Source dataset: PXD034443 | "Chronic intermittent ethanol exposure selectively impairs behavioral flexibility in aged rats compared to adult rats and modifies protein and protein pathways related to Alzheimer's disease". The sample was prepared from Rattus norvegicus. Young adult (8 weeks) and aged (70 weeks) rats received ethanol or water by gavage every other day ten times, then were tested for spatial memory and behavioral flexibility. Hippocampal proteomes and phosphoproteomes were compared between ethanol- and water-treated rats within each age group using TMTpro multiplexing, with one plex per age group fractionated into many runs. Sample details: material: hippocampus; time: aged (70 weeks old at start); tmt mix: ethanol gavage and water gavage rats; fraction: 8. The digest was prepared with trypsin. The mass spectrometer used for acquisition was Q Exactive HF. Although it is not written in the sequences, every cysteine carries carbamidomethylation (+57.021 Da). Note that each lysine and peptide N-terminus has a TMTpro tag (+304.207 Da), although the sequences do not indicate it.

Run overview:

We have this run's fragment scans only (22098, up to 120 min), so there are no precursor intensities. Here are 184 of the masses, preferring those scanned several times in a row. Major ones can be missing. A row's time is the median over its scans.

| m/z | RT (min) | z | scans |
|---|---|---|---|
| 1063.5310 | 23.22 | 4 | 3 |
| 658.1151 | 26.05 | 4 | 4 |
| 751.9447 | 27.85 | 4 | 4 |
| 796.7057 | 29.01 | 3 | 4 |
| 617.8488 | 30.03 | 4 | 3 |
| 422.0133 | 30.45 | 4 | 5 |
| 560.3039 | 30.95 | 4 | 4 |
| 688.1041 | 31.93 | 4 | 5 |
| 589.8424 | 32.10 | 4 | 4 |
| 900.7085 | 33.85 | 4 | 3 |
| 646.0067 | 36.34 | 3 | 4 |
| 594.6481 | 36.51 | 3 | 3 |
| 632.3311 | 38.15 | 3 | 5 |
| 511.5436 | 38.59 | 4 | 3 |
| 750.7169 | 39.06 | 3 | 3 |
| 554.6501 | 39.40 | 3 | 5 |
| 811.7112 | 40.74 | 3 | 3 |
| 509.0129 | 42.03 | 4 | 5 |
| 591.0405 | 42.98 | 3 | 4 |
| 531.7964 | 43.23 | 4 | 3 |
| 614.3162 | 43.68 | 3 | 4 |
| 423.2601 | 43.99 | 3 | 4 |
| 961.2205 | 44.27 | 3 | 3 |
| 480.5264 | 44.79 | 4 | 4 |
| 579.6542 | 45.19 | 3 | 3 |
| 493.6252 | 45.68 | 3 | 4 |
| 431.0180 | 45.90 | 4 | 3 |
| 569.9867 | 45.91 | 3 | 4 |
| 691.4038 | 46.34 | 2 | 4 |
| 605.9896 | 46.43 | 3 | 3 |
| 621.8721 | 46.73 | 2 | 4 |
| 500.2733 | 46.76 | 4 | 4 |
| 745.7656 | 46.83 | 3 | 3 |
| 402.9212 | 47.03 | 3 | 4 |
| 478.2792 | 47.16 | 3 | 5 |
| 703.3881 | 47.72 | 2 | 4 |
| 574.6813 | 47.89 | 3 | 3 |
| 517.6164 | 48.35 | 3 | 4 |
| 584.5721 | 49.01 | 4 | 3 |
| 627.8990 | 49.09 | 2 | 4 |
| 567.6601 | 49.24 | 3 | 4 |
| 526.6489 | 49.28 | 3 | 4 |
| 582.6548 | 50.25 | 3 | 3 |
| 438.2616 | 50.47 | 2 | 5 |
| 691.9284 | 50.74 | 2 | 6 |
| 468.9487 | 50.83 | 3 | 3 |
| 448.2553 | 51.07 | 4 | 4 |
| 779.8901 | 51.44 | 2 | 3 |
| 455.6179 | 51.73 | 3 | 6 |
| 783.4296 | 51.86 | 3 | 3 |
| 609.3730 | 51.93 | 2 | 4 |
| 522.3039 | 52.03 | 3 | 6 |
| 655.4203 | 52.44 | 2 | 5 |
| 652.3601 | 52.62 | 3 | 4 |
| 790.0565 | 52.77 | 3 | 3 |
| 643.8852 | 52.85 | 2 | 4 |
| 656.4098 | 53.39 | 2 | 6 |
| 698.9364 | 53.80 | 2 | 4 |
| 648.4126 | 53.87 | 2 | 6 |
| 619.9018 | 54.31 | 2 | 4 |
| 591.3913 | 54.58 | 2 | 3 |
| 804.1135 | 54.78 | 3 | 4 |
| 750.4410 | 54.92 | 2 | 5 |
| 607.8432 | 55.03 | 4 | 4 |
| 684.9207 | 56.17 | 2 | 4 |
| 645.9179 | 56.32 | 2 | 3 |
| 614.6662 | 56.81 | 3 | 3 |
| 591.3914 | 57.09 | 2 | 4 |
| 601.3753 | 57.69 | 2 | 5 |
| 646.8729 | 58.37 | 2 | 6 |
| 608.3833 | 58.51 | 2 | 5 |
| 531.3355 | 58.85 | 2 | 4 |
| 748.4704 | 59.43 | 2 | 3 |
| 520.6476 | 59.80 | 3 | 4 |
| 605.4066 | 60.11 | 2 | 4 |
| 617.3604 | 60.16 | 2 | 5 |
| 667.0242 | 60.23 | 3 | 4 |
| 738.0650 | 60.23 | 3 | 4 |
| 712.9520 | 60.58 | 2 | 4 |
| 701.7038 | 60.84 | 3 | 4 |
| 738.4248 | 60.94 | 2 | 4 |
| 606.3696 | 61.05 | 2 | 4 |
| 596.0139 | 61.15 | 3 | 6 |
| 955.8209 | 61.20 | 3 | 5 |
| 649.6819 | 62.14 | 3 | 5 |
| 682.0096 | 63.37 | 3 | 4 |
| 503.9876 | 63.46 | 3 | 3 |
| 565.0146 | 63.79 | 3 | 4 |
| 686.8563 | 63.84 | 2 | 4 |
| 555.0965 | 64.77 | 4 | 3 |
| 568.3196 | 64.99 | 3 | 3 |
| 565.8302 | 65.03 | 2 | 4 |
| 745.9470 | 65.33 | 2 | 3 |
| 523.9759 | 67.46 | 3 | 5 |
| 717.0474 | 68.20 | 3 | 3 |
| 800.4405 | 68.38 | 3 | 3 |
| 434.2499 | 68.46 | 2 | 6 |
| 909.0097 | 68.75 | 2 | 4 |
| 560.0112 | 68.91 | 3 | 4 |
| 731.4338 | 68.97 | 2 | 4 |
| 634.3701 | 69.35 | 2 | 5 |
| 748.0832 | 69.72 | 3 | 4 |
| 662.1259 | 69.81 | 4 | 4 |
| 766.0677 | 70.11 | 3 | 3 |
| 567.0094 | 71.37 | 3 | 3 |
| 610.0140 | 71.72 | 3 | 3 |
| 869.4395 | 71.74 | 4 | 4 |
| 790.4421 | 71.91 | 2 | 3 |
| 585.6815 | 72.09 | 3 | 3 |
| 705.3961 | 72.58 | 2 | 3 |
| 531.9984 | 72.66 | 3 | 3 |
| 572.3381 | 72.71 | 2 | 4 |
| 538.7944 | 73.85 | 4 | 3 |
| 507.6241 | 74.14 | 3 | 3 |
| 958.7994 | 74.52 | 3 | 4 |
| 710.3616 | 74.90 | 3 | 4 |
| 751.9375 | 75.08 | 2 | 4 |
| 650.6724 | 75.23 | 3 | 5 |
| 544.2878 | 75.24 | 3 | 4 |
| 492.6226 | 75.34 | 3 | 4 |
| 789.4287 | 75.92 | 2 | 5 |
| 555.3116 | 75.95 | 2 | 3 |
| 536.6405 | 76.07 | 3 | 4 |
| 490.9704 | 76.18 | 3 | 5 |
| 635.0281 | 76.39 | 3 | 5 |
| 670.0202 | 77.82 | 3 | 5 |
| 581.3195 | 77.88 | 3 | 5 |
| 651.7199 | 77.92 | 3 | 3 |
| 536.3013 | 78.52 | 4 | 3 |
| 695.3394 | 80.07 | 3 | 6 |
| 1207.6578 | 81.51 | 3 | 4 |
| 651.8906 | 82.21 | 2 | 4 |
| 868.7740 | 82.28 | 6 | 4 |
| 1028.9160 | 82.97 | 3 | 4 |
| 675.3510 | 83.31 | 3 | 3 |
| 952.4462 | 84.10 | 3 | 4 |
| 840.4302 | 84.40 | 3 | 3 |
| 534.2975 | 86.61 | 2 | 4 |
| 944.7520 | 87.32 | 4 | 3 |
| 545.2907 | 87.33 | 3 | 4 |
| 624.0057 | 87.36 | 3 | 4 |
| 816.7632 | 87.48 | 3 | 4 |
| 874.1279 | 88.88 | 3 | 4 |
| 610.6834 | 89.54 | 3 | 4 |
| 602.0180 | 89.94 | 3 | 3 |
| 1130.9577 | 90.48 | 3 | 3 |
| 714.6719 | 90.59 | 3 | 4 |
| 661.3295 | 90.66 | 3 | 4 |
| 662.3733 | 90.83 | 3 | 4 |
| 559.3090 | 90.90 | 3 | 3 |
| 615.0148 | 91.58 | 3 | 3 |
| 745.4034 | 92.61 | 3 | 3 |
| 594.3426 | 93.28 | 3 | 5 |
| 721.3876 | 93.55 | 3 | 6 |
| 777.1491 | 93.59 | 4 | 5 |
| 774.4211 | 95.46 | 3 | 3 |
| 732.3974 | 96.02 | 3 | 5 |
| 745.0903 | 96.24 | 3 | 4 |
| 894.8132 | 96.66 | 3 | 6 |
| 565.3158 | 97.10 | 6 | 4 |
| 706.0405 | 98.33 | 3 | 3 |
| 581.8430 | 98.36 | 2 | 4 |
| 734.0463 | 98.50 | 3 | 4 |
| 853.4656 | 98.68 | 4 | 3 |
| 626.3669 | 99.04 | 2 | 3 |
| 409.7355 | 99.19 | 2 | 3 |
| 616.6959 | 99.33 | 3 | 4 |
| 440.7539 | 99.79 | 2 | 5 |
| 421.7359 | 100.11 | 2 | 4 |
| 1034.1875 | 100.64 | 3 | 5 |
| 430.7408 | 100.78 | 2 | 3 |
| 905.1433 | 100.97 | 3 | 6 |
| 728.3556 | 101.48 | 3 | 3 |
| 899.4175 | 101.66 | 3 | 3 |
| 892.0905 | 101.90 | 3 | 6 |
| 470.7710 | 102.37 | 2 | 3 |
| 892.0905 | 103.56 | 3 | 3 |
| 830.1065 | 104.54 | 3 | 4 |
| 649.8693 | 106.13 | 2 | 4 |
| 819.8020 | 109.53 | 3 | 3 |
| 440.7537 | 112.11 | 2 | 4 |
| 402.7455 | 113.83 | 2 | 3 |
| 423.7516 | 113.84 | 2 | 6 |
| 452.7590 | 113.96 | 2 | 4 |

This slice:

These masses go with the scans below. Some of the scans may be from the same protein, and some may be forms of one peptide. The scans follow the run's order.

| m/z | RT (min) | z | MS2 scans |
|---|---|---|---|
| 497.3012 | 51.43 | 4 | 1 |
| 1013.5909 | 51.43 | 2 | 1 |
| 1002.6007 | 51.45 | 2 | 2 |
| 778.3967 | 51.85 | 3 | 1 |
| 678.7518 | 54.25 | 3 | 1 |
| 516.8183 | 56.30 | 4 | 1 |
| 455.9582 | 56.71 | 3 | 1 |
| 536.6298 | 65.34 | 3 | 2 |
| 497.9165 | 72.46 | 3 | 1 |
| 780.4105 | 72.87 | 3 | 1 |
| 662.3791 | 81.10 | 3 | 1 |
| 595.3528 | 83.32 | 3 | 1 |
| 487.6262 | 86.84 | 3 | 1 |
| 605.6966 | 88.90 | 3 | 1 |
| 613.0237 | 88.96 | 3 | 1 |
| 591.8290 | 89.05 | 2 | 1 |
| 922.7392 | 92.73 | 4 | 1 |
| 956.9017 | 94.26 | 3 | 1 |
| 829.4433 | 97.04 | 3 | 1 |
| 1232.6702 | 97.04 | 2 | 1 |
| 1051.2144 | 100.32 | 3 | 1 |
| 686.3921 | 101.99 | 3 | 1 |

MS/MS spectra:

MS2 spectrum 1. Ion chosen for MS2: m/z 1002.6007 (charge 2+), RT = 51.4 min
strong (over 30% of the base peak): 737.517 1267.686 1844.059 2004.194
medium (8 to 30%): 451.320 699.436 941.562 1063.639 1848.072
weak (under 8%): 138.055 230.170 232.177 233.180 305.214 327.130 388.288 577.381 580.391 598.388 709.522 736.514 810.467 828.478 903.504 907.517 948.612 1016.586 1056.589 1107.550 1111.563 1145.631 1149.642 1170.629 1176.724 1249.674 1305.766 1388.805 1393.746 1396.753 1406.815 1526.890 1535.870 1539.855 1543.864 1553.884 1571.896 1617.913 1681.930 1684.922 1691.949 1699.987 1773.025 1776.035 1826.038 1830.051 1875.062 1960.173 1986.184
Assignment: KPNDIETFK, confident
From: Leucine-rich glioma-inactivated protein 1 (Lgi1, Q8K4Y5)
Fragment assignments:
intact tag	305.214
internal PND	327.130
y1	451.320
y2	598.388
y3	699.436
a1	709.522
b1	737.517
y4-H2O	810.467
y4	828.478
y5	941.562
b3	948.612
y6	1056.589
b4	1063.639
y7	1170.629
b5	1176.724
y8-H2O	1249.674
y8	1267.686
b6	1305.766
b7-H2O	1388.805
b7	1406.815
b8-H2O	1535.870
b8	1553.884
prec	2004.194

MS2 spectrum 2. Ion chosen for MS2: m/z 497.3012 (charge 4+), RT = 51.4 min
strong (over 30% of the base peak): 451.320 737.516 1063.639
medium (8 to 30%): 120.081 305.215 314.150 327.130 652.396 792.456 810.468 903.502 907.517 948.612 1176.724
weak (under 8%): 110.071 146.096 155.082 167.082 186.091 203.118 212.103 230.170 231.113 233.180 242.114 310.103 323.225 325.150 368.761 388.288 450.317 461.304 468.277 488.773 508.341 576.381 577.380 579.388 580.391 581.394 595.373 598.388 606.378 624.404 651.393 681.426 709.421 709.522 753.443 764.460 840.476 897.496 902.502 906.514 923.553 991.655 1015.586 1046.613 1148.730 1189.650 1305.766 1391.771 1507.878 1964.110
Relative to scan 1, the neutral mass is about 18.01 Da lighter. Shared peaks include that scan's b1, b3, b4, b5, b6, y1 and y2. Moved by the same mass: that scan's y3 to 681.426, y4 to 810.468, y5 to 923.553.
Assignment: KPNDIET[-18.0106]FK, probable
From: Leucine-rich glioma-inactivated protein 1 (Lgi1, Q8K4Y5)
Fragment assignments:
immonium F	120.081
internal T[-18.0106]F-CO	203.118
internal PN	212.103
internal T[-18.0106]F	231.113
intact tag	305.215
internal PND	327.130
y1	451.320
y2	598.388
y3	681.426
a1	709.522
b1	737.516
y4-H2O	792.456
y4	810.468
y5	923.553
b3	948.612
b4-NH3	1046.613
b4	1063.639
a5	1148.730
b5	1176.724
b6	1305.766

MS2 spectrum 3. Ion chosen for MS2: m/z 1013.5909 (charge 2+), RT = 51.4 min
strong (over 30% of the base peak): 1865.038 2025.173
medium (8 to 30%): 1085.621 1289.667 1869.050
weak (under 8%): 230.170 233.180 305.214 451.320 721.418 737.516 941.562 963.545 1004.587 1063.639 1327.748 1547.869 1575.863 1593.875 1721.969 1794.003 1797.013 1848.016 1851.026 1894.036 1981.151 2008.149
Assignment: KPNDIETFK with a sodium ion in place of a proton (+21.982 Da); the site is not settled, possible
From: Leucine-rich glioma-inactivated protein 1 (Lgi1, Q8K4Y5), if the peptide is right
Fragment assignments:
intact tag	305.214
y1	451.320
b1	737.516
y5	941.562
prec-H2O(2+)	1004.587
b4	1085.621
y8	1289.667
b6	1327.748
a8	1547.869
b8	1575.863

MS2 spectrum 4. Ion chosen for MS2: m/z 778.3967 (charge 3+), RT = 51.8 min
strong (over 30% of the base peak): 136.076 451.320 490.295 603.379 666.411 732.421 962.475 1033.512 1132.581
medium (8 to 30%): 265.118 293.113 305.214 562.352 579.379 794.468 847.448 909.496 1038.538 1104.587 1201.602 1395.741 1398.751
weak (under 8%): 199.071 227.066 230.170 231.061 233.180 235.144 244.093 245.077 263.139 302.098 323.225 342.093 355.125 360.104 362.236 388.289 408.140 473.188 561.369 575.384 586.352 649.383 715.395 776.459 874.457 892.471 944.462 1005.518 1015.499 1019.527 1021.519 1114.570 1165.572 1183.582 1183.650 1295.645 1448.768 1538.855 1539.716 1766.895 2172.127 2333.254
Assignment: GQLEDDAVYEDQSQK, confident
From: LIM domain 7 (Lmo7, A0ABK0LP56)
Fragment assignments:
immonium Y	136.076
internal ED-H2O	227.066
internal DD	231.061
internal VY-CO	235.144
internal DQ	244.093
internal ED	245.077
internal VY	263.139
internal YE-CO	265.118
internal YE	293.113
internal DDA	302.098
intact tag	305.214
internal EDD-H2O	342.093
internal EDD	360.104
b1	362.236
internal YED	408.140
y1	451.320
internal LEDD	473.188
b2	490.295
y2-H2O	561.369
y2-NH3	562.352
a3	575.384
y2	579.379
b3-NH3	586.352
b3	603.379
y3-NH3	649.383
y3	666.411
b4-NH3	715.395
b4	732.421
y4-H2O	776.459
y4	794.468
b5	847.448
y5-NH3	892.471
y5	909.496
b6-H2O	944.462
b6	962.475
a7	1005.518
b7-H2O	1015.499
y6-NH3	1021.519
b7	1033.512
y6	1038.538
a8	1104.587
b8-H2O	1114.570
b8	1132.581
y7-H2O	1183.582
y7	1201.602
b9	1295.645
b11	1539.716

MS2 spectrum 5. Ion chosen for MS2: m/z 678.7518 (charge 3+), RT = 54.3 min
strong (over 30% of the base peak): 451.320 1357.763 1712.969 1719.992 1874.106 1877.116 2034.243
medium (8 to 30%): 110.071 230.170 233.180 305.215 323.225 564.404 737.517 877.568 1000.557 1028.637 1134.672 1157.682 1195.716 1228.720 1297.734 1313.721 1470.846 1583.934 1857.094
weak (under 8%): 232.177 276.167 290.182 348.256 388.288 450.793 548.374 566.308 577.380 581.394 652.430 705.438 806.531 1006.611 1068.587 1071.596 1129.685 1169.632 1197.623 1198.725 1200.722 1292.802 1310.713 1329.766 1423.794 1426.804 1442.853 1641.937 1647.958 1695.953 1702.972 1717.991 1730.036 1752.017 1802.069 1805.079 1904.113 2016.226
Assignment: KYQEAELLK, confident
From: Stathmin-4 (Stmn4, P63043)
Fragment assignments:
intact tag	305.215
b2(2+)	450.793
y1	451.320
y2	564.404
b1	737.517
y4	806.531
y5	877.568
y6	1006.611
b3	1028.637
a4	1129.685
y7	1134.672
b4	1157.682
a5	1200.722
b5	1228.720
y8	1297.734
a6	1329.766
b6	1357.763
a7	1442.853
b7	1470.846
b8	1583.934
prec	2034.243

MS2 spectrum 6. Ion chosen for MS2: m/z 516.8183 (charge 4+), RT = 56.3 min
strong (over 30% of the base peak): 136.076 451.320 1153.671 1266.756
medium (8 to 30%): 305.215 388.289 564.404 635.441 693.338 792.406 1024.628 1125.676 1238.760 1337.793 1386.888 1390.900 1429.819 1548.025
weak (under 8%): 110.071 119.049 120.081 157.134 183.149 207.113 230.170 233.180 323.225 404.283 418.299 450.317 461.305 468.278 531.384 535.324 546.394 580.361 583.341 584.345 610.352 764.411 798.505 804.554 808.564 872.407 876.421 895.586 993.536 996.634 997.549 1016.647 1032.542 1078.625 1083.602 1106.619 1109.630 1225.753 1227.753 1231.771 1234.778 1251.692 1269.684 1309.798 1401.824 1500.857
Assignment: KGTEELYAIK, confident
From: Protein kinase C alpha type (Prkca, P05696)
Fragment assignments:
immonium Y	136.076
intact tag	305.215
y1	451.320
y2-H2O	546.394
y2	564.404
y3	635.441
y4	798.505
b3	895.586
a4	996.634
b4	1024.628
a5	1125.676
b5	1153.671
a6	1238.760
b6	1266.756
a7	1401.824
b7	1429.819
b8	1500.857

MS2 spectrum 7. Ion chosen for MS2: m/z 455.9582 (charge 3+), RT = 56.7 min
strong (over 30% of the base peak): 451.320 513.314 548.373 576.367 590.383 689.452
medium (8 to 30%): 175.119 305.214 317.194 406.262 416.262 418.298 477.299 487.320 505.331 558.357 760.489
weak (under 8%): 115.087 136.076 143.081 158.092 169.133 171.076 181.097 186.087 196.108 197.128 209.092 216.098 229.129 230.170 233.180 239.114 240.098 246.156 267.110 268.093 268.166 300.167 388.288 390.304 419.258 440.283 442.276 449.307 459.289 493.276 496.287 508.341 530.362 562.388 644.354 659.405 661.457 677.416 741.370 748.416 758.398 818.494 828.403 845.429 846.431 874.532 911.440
Assignment: ISAIEPK, confident
From: LIM domain 7 (Lmo7, A0ABK0LP56)
Fragment assignments:
intact tag	305.214
a1	390.304
b1	418.298
y1	451.320
b2-H2O	487.320
b2	505.331
y2-H2O	530.362
y2	548.373
b3-H2O	558.357
b3	576.367
y3-H2O	659.405
a4	661.457
y3	677.416
b4	689.452
b5	818.494

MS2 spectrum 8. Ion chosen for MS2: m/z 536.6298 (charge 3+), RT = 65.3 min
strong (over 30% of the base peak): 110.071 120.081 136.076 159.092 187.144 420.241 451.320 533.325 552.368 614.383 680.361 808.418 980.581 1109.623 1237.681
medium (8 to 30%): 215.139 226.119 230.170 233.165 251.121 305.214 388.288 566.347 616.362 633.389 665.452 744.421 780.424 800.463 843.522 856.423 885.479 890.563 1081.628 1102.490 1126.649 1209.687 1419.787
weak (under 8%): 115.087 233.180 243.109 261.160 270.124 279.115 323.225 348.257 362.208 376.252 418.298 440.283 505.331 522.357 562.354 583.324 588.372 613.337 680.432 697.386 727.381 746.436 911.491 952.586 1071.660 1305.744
Assignment: DLM[+15.9949]QWYK, confident
From: Serine/threonine-protein phosphatase 5 (Ppp5c, P53042)
Fragment assignments:
immonium Y	136.076
immonium W	159.092
intact tag	305.214
b1	420.241
y1	451.320
a2	505.331
b2	533.325
y2	614.383
b3-CH4SO	616.362
b3	680.361
b4-CH4SO	744.421
a4	780.424
y3	800.463
b4	808.418
y4-NH3	911.491

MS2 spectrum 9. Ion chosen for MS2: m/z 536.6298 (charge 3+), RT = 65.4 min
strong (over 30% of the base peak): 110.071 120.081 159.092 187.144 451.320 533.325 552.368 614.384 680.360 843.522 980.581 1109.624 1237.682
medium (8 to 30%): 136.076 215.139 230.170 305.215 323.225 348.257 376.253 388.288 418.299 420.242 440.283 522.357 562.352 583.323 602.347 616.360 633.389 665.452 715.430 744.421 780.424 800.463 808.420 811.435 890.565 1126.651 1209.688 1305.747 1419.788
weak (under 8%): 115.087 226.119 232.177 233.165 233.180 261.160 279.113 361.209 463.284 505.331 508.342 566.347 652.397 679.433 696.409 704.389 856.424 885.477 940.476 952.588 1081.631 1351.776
Same precursor as scan 8 and at about the same time. The peaks in common include scan 8's b1, b2, b3, b4, y1, y2 and y3.
Assignment: DLM[+15.9949]QWYK, confident
From: Serine/threonine-protein phosphatase 5 (Ppp5c, P53042)
Fragment assignments:
immonium Y	136.076
immonium W	159.092
intact tag	305.215
b1	420.242
y1	451.320
a2	505.331
b2	533.325
y2	614.384
b3-CH4SO	616.360
b3	680.360
b4-CH4SO	744.421
a4	780.424
y3	800.463
b4	808.420

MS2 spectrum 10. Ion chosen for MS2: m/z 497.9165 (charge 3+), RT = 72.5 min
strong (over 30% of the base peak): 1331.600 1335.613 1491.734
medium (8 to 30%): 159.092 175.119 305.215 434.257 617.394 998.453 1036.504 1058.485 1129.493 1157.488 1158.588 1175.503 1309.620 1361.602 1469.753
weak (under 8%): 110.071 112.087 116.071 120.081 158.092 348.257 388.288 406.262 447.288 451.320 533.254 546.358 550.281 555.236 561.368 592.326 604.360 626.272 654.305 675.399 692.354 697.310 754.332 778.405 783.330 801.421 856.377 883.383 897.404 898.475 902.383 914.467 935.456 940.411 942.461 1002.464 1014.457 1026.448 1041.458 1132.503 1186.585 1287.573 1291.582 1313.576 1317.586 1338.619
Assignment: ETGWAAPFMR + a sodium ion in place of a proton (+21.982 Da) (site open), possible
From: Synaptophysin (Syp, P07825), if the peptide is right
Fragment assignments:
immonium R-NH3	112.087
immonium F	120.081
y1-NH3	158.092
immonium W	159.092
y1	175.119
intact tag	305.215
y4-NH3	533.254
y4	550.281
y6	692.354
a6	914.467
y8	935.456
b6	942.461
y9	1036.504
a8	1158.588
b8	1186.585
prec	1491.734

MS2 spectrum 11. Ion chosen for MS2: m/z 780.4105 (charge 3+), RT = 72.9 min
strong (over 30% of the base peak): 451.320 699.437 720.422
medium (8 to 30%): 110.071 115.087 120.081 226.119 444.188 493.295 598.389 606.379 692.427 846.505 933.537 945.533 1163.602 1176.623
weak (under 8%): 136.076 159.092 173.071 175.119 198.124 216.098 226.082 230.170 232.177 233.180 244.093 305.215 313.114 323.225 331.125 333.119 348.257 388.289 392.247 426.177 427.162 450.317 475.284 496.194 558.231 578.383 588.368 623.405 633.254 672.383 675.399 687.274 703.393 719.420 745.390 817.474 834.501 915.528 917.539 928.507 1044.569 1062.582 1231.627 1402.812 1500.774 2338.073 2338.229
Assignment: STLNPQW[+31.9898]NESFTFK, probable
From: Protein kinase C alpha type (Prkca, P05696)
Fragment assignments:
immonium F	120.081
immonium W	159.092
internal PQ-CO	198.124
internal NE-CO	216.098
internal NE-H2O	226.082
internal PQ	226.119
internal NE	244.093
intact tag	305.215
internal NES-H2O	313.114
internal NES	331.125
internal W[+31.9898]N	333.119
b1	392.247
internal PQW[+31.9898]	444.188
y1	451.320
b2-H2O	475.284
b2	493.295
internal NPQW[+31.9898]	558.231
a3	578.383
b3-H2O	588.368
y2	598.389
b3	606.379
internal PQW[+31.9898]NE	687.274
a4	692.427
y3	699.437
b4-NH3	703.393
b4	720.422
b5	817.474
y4	846.505
y5-H2O	915.528
a6	917.539
b6-NH3	928.507
y5	933.537
b6	945.533
y6-H2O	1044.569
y6	1062.582
b7	1163.602
y7	1176.623

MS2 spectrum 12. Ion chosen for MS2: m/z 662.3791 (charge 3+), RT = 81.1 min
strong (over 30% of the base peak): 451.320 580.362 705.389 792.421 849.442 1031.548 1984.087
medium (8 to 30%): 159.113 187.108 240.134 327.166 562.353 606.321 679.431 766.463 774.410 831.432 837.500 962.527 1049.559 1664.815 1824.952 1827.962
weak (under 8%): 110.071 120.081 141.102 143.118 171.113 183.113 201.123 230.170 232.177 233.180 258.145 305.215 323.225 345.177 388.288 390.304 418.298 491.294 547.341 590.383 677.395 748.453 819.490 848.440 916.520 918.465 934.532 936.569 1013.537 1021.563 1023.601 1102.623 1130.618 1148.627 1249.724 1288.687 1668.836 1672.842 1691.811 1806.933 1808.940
Assignment: WDVSGISVASVEK, confident
From: LIM domain 7 (Lmo7, A0ABK0LP56)
Fragment assignments:
internal GI-CO	143.118
internal VS-CO	159.113
internal GI	171.113
internal IS-H2O	183.113
internal VS	187.108
internal IS	201.123
internal SGI-H2O	240.134
internal SGI	258.145
intact tag	305.215
internal SGIS	345.177
y1	451.320
b1	491.294
y2-H2O	562.353
y2	580.362
b2	606.321
a3	677.395
y3	679.431
b3	705.389
y4-H2O	748.453
y4	766.463
b4-H2O	774.410
b4	792.421
y5-H2O	819.490
b5-H2O	831.432
y5	837.500
b5	849.442
a6	934.532
y6	936.569
b6	962.527
a7	1021.563
y7	1023.601
b7-H2O	1031.548
b7	1049.559
b8-H2O	1130.618
b8	1148.627
b10-H2O	1288.687

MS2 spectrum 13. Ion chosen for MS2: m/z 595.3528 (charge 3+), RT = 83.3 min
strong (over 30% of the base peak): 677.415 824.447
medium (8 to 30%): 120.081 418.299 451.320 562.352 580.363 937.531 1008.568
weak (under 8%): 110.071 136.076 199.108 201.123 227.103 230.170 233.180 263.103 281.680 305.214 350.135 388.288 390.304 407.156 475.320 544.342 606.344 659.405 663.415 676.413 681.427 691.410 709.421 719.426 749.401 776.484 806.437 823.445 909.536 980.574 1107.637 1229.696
Assignment: IGSFDLAVPEK, confident
From: Alpha-1,3/1,6-mannosyltransferase ALG2 (Alg2, A6KJG8)
Fragment assignments:
immonium F	120.081
internal PE-CO	199.108
internal PE	227.103
internal FD	263.103
y2-H2O(2+)	281.680
intact tag	305.214
internal SFD	350.135
a1	390.304
internal GSFD	407.156
b1	418.299
y1	451.320
b2	475.320
b3-H2O	544.342
b3	562.352
y2	580.363
y3-H2O	659.405
y3	677.415
a4	681.427
b4-H2O	691.410
b4	709.421
y4	776.484
b5-H2O	806.437
b5	824.447
a6	909.536
b6	937.531
a7	980.574
b7	1008.568
b8	1107.637

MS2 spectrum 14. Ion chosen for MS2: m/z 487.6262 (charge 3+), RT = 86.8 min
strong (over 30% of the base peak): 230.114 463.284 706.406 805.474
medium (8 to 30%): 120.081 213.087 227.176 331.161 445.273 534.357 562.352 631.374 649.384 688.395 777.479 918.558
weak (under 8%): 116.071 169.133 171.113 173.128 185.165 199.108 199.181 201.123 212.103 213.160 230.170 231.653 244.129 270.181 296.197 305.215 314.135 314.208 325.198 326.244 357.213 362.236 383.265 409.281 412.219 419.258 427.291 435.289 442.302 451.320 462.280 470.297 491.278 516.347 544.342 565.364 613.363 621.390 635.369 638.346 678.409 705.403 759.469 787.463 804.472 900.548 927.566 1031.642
Assignment: GTVSGVLLVTPN, confident
From: Oxidation resistance protein 1 (Oxr1, Q4V8B0)
Fragment assignments:
internal TP-CO	171.113
internal TV-CO	173.128
internal VL-CO	185.165
internal TP	199.108
internal LL-CO	199.181
internal TV	201.123
y2-H2O	212.103
y2-NH3	213.087
internal VL	213.160
internal LL	227.176
y2	230.114
internal VSG	244.129
internal GVL	270.181
internal LVT-H2O	296.197
intact tag	305.215
y3-NH3	314.135
internal LVT	314.208
internal VLL	326.244
y3	331.161
internal SGVL	357.213
b1	362.236
internal GVLL	383.265
y4-H2O	412.219
internal LLVT	427.291
a2	435.289
b2-H2O	445.273
b2	463.284
a3	534.357
b3-H2O	544.342
b3	562.352
a4	621.390
b4-H2O	631.374
b4	649.384
a5	678.409
b5-H2O	688.395
b5	706.406
a6	777.479
b6-H2O	787.463
b6	805.474
b7-H2O	900.548
b7	918.558
b8	1031.642

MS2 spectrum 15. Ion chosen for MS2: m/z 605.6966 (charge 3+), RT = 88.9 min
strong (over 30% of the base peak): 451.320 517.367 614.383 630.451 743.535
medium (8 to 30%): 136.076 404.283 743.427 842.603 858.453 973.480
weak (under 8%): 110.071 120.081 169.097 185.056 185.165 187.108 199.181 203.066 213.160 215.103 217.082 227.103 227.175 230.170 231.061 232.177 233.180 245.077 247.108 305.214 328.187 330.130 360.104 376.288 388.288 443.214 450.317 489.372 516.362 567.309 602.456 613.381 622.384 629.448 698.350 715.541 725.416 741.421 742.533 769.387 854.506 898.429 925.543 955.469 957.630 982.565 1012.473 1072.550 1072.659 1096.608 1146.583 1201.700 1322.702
Assignment: VLLLVDDEYK, confident
From: ER membrane protein complex subunit 1 (Emc1, A0A8I5ZYA8)
Fragment assignments:
immonium Y	136.076
internal LV-CO	185.165
internal VD-CO	187.108
internal LL-CO	199.181
internal DD-CO	203.066
internal LV	213.160
internal VD	215.103
internal DE-CO	217.082
internal LL	227.175
internal DD	231.061
internal DE	245.077
intact tag	305.214
internal LVD	328.187
internal VDD	330.130
internal DDE	360.104
a1	376.288
b1	404.283
internal LVDD	443.214
y1	451.320
a2	489.372
b2	517.367
a3	602.456
y2	614.383
b3	630.451
a4	715.541
y3-H2O	725.416
y3	743.427
b4	743.535
b5	842.603
y4	858.453
y5-H2O	955.469
b6	957.630
y5	973.480
y6	1072.550
b7	1072.659
b8	1201.700

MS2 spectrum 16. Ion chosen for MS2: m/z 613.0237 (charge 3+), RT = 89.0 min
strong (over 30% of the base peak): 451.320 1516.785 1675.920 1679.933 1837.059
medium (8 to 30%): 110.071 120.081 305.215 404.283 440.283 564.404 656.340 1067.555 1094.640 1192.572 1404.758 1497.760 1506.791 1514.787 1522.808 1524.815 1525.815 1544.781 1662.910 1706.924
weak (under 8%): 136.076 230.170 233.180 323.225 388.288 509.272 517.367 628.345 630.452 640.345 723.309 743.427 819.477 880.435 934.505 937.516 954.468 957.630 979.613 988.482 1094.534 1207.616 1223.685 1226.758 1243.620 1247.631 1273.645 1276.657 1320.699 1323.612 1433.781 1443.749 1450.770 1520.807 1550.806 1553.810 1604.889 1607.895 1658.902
Assignment: not identified

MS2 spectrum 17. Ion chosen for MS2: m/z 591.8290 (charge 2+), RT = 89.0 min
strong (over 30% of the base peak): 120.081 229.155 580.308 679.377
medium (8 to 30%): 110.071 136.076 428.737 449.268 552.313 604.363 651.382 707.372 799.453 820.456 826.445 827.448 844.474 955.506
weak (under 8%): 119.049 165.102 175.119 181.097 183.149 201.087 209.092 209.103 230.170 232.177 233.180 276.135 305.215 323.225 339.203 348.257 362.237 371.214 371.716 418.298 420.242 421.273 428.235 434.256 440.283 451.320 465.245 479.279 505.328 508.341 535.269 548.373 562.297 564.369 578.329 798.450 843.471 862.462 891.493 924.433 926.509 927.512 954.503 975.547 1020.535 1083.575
Assignment: GSMVFQPL, confident
From: Leucine-rich glioma-inactivated protein 1 (Lgi1, Q8K4Y5)
Fragment assignments:
immonium F	120.081
y2	229.155
internal FQ	276.135
intact tag	305.215
y3-H2O	339.203
b1	362.237
a2	421.273
b2	449.268
a3	552.313
b3-H2O	562.297
b3	580.308
a4	651.382
b4	679.377
a5	798.450
b5	826.445
a6	926.509
b6	954.503

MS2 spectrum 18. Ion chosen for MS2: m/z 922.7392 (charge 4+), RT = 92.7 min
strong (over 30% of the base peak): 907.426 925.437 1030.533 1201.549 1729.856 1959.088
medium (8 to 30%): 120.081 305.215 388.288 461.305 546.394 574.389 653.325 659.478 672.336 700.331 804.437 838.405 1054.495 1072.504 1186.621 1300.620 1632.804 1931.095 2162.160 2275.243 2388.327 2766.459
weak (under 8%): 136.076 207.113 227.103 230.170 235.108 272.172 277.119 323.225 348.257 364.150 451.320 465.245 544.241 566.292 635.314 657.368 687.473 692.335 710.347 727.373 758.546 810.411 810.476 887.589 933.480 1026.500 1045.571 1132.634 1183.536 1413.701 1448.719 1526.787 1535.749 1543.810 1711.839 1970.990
Assignment: CTSGQSFEVILKPPSFDGVPEFNASLPR, confident
From: Stathmin-4 (Stmn4, P63043)
Fragment assignments:
immonium F	120.081
internal SF-CO	207.113
internal PE	227.103
internal SF	235.108
y2	272.172
internal FE	277.119
intact tag	305.215
internal SFE	364.150
b1	465.245
internal PPSFD	544.241
internal LK	546.394
b2	566.292
b3-H2O	635.314
b3	653.325
y6	657.368
internal ILK	659.478
b4-H2O	692.335
b4	710.347
internal VILK	758.546
y7	804.437
a5	810.411
b5	838.405
b6-H2O	907.426
b6	925.437
y8	933.480
y9	1030.533
b7-H2O	1054.495
b7	1072.504
b8-H2O	1183.536
y11	1186.621
b8	1201.549
b9	1300.620
b10	1413.701
y13	1448.719
b11	1526.787
y14	1535.749
y15	1632.804
y16-H2O	1711.839
y16	1729.856
a12	1931.095
b12	1959.088
y17	2162.160
y18	2275.243
y19	2388.327

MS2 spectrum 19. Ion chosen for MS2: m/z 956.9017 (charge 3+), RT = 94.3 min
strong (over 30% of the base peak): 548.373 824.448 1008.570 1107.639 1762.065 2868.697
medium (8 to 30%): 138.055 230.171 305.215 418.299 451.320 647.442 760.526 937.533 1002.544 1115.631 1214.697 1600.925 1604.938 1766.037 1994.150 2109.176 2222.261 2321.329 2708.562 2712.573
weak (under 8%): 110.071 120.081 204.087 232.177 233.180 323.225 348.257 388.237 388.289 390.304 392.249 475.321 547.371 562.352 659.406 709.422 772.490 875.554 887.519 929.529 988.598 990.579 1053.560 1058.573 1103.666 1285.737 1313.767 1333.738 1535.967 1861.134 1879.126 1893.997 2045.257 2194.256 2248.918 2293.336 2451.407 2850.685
Compared with scan 13, the neutral mass is about 1084.65 Da heavier. Recurring here: that scan's b2, b3, b4, b5, b6, b7, b8 and y1. Shifted by that mass: scan 13's y3 to 1762.065 (y10 here), y4 to 1861.134 (y11 here).
Assignment: IGSFDLAVPEKIDDLVPK, confident
From: Alpha-1,3/1,6-mannosyltransferase ALG2 (Alg2, A6KJG8)
Fragment assignments:
immonium F	120.081
intact tag	305.215
a1	390.304
b1	418.299
y1	451.320
b2	475.321
y2	548.373
b3	562.352
y3	647.442
internal PEK	659.406
b4	709.422
y4	760.526
internal PEKI	772.490
b5	824.448
y5	875.554
internal PEKID	887.519
b6	937.533
y6	990.579
internal PEKIDD	1002.544
b7	1008.570
y7	1103.666
b8	1107.639
b10	1333.738
y8	1535.967
y10	1762.065
b11	1766.037
y11	1861.134
b12	1879.126
b13	1994.150
y13	2045.257
b14	2109.176
a15	2194.256
b15	2222.261
a16	2293.336
b16	2321.329
y17	2451.407
prec	2868.697

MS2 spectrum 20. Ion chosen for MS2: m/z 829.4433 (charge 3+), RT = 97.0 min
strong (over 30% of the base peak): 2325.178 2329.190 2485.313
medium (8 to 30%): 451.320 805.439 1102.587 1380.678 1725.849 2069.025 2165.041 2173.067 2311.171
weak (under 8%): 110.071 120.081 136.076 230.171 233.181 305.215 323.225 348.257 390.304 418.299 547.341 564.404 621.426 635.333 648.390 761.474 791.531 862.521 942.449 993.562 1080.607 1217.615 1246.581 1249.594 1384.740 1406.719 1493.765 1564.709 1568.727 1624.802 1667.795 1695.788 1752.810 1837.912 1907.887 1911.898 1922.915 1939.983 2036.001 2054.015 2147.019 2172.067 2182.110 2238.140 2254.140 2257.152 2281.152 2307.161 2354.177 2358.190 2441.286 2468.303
Assignment: IETITMIYDCEGLGLK and a sodium ion in place of a proton (+21.982 Da), position not fixed by the fragments, probable
From: SEC14-like protein 2 (Sec14l2, Q99MS0)
Fragment assignments:
immonium Y	136.076
intact tag	305.215
a1	390.304
b1	418.299
y1	451.320
b2	547.341
y2	564.404
y3	621.426
b3	648.390
b4	761.474
y5	791.531
b5	862.521
b6	993.562
y7	1080.607
y8	1217.615
y9	1380.678
b9	1406.719
y10	1493.765
y11	1624.802
a11	1667.795
b11	1695.788
y12	1725.849
b12	1752.810
b14	1922.915
y14	1939.983
b15	2036.001
y15	2069.025

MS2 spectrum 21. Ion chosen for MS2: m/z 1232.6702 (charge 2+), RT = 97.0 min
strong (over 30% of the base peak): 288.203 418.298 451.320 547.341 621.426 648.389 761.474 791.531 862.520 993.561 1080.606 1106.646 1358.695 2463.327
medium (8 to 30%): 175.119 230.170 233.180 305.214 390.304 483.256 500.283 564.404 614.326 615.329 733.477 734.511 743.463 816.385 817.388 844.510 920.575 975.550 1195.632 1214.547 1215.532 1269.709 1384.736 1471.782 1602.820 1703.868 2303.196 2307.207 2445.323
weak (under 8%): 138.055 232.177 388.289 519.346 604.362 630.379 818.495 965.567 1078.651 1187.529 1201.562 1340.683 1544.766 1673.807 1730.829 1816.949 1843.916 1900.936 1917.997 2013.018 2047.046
Against scan 20, the neutral mass is about 21.98 Da lighter. Recurring here: that scan's b4, b5, b6, y1, y2, y3, y5 and y7. Shifted by that mass: that scan's b9 to 1384.736, b11 to 1673.807, b12 to 1730.829, b14 to 1900.936, y8 to 1195.632.
Assignment: IETITMIYDCEGLGLK, confident
From: SEC14-like protein 2 (Sec14l2, Q99MS0)
Fragment assignments:
intact tag	305.214
a1	390.304
b1	418.298
y1	451.320
a2	519.346
b2	547.341
y2	564.404
y3	621.426
b3-H2O	630.379
b3	648.389
a4	733.477
y4	734.511
b4-H2O	743.463
b4	761.474
y5	791.531
b5-H2O	844.510
b5	862.520
y6	920.575
a6	965.567
b6-H2O	975.550
b6	993.561
a7	1078.651
y7	1080.606
b7	1106.646
y8	1195.632
b8	1269.709
y9-H2O	1340.683
y9	1358.695
b9	1384.736
y10	1471.782
b10	1544.766
y11	1602.820
b11	1673.807
y12	1703.868
b12	1730.829
y13	1816.949
b13	1843.916
b14	1900.936
y14	1917.997
y15	2047.046

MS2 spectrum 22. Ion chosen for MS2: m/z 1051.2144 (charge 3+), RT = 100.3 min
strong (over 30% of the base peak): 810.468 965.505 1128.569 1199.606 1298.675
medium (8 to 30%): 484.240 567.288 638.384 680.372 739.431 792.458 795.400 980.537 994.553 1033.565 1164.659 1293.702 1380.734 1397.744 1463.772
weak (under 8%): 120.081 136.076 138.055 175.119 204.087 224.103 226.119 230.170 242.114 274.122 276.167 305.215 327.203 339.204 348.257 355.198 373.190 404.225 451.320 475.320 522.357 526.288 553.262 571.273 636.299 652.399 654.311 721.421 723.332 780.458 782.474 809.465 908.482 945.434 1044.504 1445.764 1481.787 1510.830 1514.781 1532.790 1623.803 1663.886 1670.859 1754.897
Assignment: GIYTAPSGLESTCLVVAYGLDIYQTR, confident
From: ER membrane protein complex subunit 1 (Emc1, A0A8I5ZYA8)
Fragment assignments:
immonium Y	136.076
y1	175.119
internal PSG-H2O	224.103
internal PSG	242.114
internal CL	274.122
y2	276.167
intact tag	305.215
internal PSGL	355.198
internal CLV	373.190
y3	404.225
b2	475.320
internal PSGLE	484.240
y4	567.288
internal PSGLES	571.273
b3	638.384
y5	680.372
b4-H2O	721.421
b4	739.431
a5	782.474
b5-H2O	792.458
y6	795.400
b5	810.468
y7	908.482
y8	965.505
b7	994.553
b8-H2O	1033.565
y9	1128.569
b9	1164.659
y10	1199.606
b10	1293.702
y11	1298.675
b11	1380.734
y12	1397.744
b12-H2O	1463.772
b12	1481.787
y13	1510.830
b13-H2O	1623.803
y14	1670.859
b14	1754.897

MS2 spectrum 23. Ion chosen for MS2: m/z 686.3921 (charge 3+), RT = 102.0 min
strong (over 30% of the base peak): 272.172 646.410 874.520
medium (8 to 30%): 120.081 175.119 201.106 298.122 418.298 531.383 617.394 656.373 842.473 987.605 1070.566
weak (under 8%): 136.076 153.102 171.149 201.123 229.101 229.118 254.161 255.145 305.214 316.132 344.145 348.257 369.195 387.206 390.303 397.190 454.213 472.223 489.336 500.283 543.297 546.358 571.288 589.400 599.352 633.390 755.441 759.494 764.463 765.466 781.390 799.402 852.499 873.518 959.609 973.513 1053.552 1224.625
Assignment: ILDIDIPMSVGVIDPR, confident
From: RCG50655 (Tfcp2, A6KCK2)
Fragment assignments:
y1	175.119
internal PM-CO	201.106
internal LD-CO	201.123
internal PM	229.101
internal LD	229.118
y2-H2O	254.161
y2-NH3	255.145
y2	272.172
internal PMS-H2O	298.122
intact tag	305.214
internal PMS	316.132
internal DID	344.145
a1	390.303
b1	418.298
internal PMSVG	472.223
y4	500.283
b2	531.383
internal PMSVGV	571.288
y5	599.352
b3	646.410
y6	656.373
y7	755.441
b4	759.494
y8	842.473
b5	874.520
a6	959.609
y9	973.513
b6	987.605
y10	1070.566

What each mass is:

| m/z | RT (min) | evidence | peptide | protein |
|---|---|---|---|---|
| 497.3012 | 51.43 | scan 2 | KPNDIET[-18.0106]FK | Lgi1 |
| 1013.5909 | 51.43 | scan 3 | KPNDIETFK, carrying a sodium ion in place of a proton (+21.982 Da) at an undetermined site (only a guess) | Lgi1, if the peptide is right |
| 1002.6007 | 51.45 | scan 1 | KPNDIETFK | Lgi1 |
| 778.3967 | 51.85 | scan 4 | GQLEDDAVYEDQSQK | Lmo7 |
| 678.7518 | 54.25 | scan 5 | KYQEAELLK | Stmn4 |
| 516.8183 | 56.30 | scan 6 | KGTEELYAIK | Prkca |
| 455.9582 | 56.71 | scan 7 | ISAIEPK | Lmo7 |
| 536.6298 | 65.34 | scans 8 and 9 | DLM[+15.9949]QWYK | Ppp5c |
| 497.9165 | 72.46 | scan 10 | ETGWAAPFMR with a sodium ion in place of a proton (+21.982 Da) (unlocalised) (only a guess) | Syp, if the peptide is right |
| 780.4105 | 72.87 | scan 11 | STLNPQW[+31.9898]NESFTFK | Prkca |
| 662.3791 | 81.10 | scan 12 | WDVSGISVASVEK | Lmo7 |
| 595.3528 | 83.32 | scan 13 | IGSFDLAVPEK | Alg2 |
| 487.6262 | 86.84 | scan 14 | GTVSGVLLVTPN | Oxr1 |
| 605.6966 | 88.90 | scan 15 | VLLLVDDEYK | Emc1 |
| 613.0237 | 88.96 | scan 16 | unknown | - |
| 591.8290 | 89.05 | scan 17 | GSMVFQPL | Lgi1 |
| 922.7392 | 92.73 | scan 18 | CTSGQSFEVILKPPSFDGVPEFNASLPR | Stmn4 |
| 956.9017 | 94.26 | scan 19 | IGSFDLAVPEKIDDLVPK | Alg2 |
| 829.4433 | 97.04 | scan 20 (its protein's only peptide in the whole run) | IETITMIYDCEGLGLK, carrying a sodium ion in place of a proton (+21.982 Da) at an undetermined site | Sec14l2 (rests on one peptide) |
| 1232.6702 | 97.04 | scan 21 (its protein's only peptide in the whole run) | IETITMIYDCEGLGLK | Sec14l2 (rests on one peptide) |
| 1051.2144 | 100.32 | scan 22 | GIYTAPSGLESTCLVVAYGLDIYQTR | Emc1 |
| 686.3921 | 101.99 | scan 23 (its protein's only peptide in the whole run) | ILDIDIPMSVGVIDPR | Tfcp2 (rests on one peptide) |

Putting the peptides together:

- Scans 1, 2 and 17: 2 peptides of Leucine-rich glioma-inactivated protein 1 (Lgi1, Q8K4Y5). These scans cover residues 331-339 and 475-482 of its 557 residues. Scan 3 may belong here too.
- Scans 4, 7 and 12: 3 peptides of LIM domain 7 (Lmo7, A0ABK0LP56). These scans cover residues 247-253, 1088-1100 and 1350-1364 of its 1729 residues.
- Scans 5 and 18: 2 peptides of Stathmin-4 (Stmn4, P63043). These scans cover residues 58-85 and 106-114 of its 189 residues.
- Scans 6 and 11: 2 peptides of Protein kinase C alpha type (Prkca, P05696). These scans cover residues 217-230 and 359-368 of its 672 residues.
- Scans 13 and 19: 2 peptides of Alpha-1,3/1,6-mannosyltransferase ALG2 (Alg2, A6KJG8). These scans cover residues 205-222 of its 415 residues.
- Scans 15 and 22: 2 peptides of ER membrane protein complex subunit 1 (Emc1, A0A8I5ZYA8). These scans cover residues 642-651 and 924-949 of its 996 residues.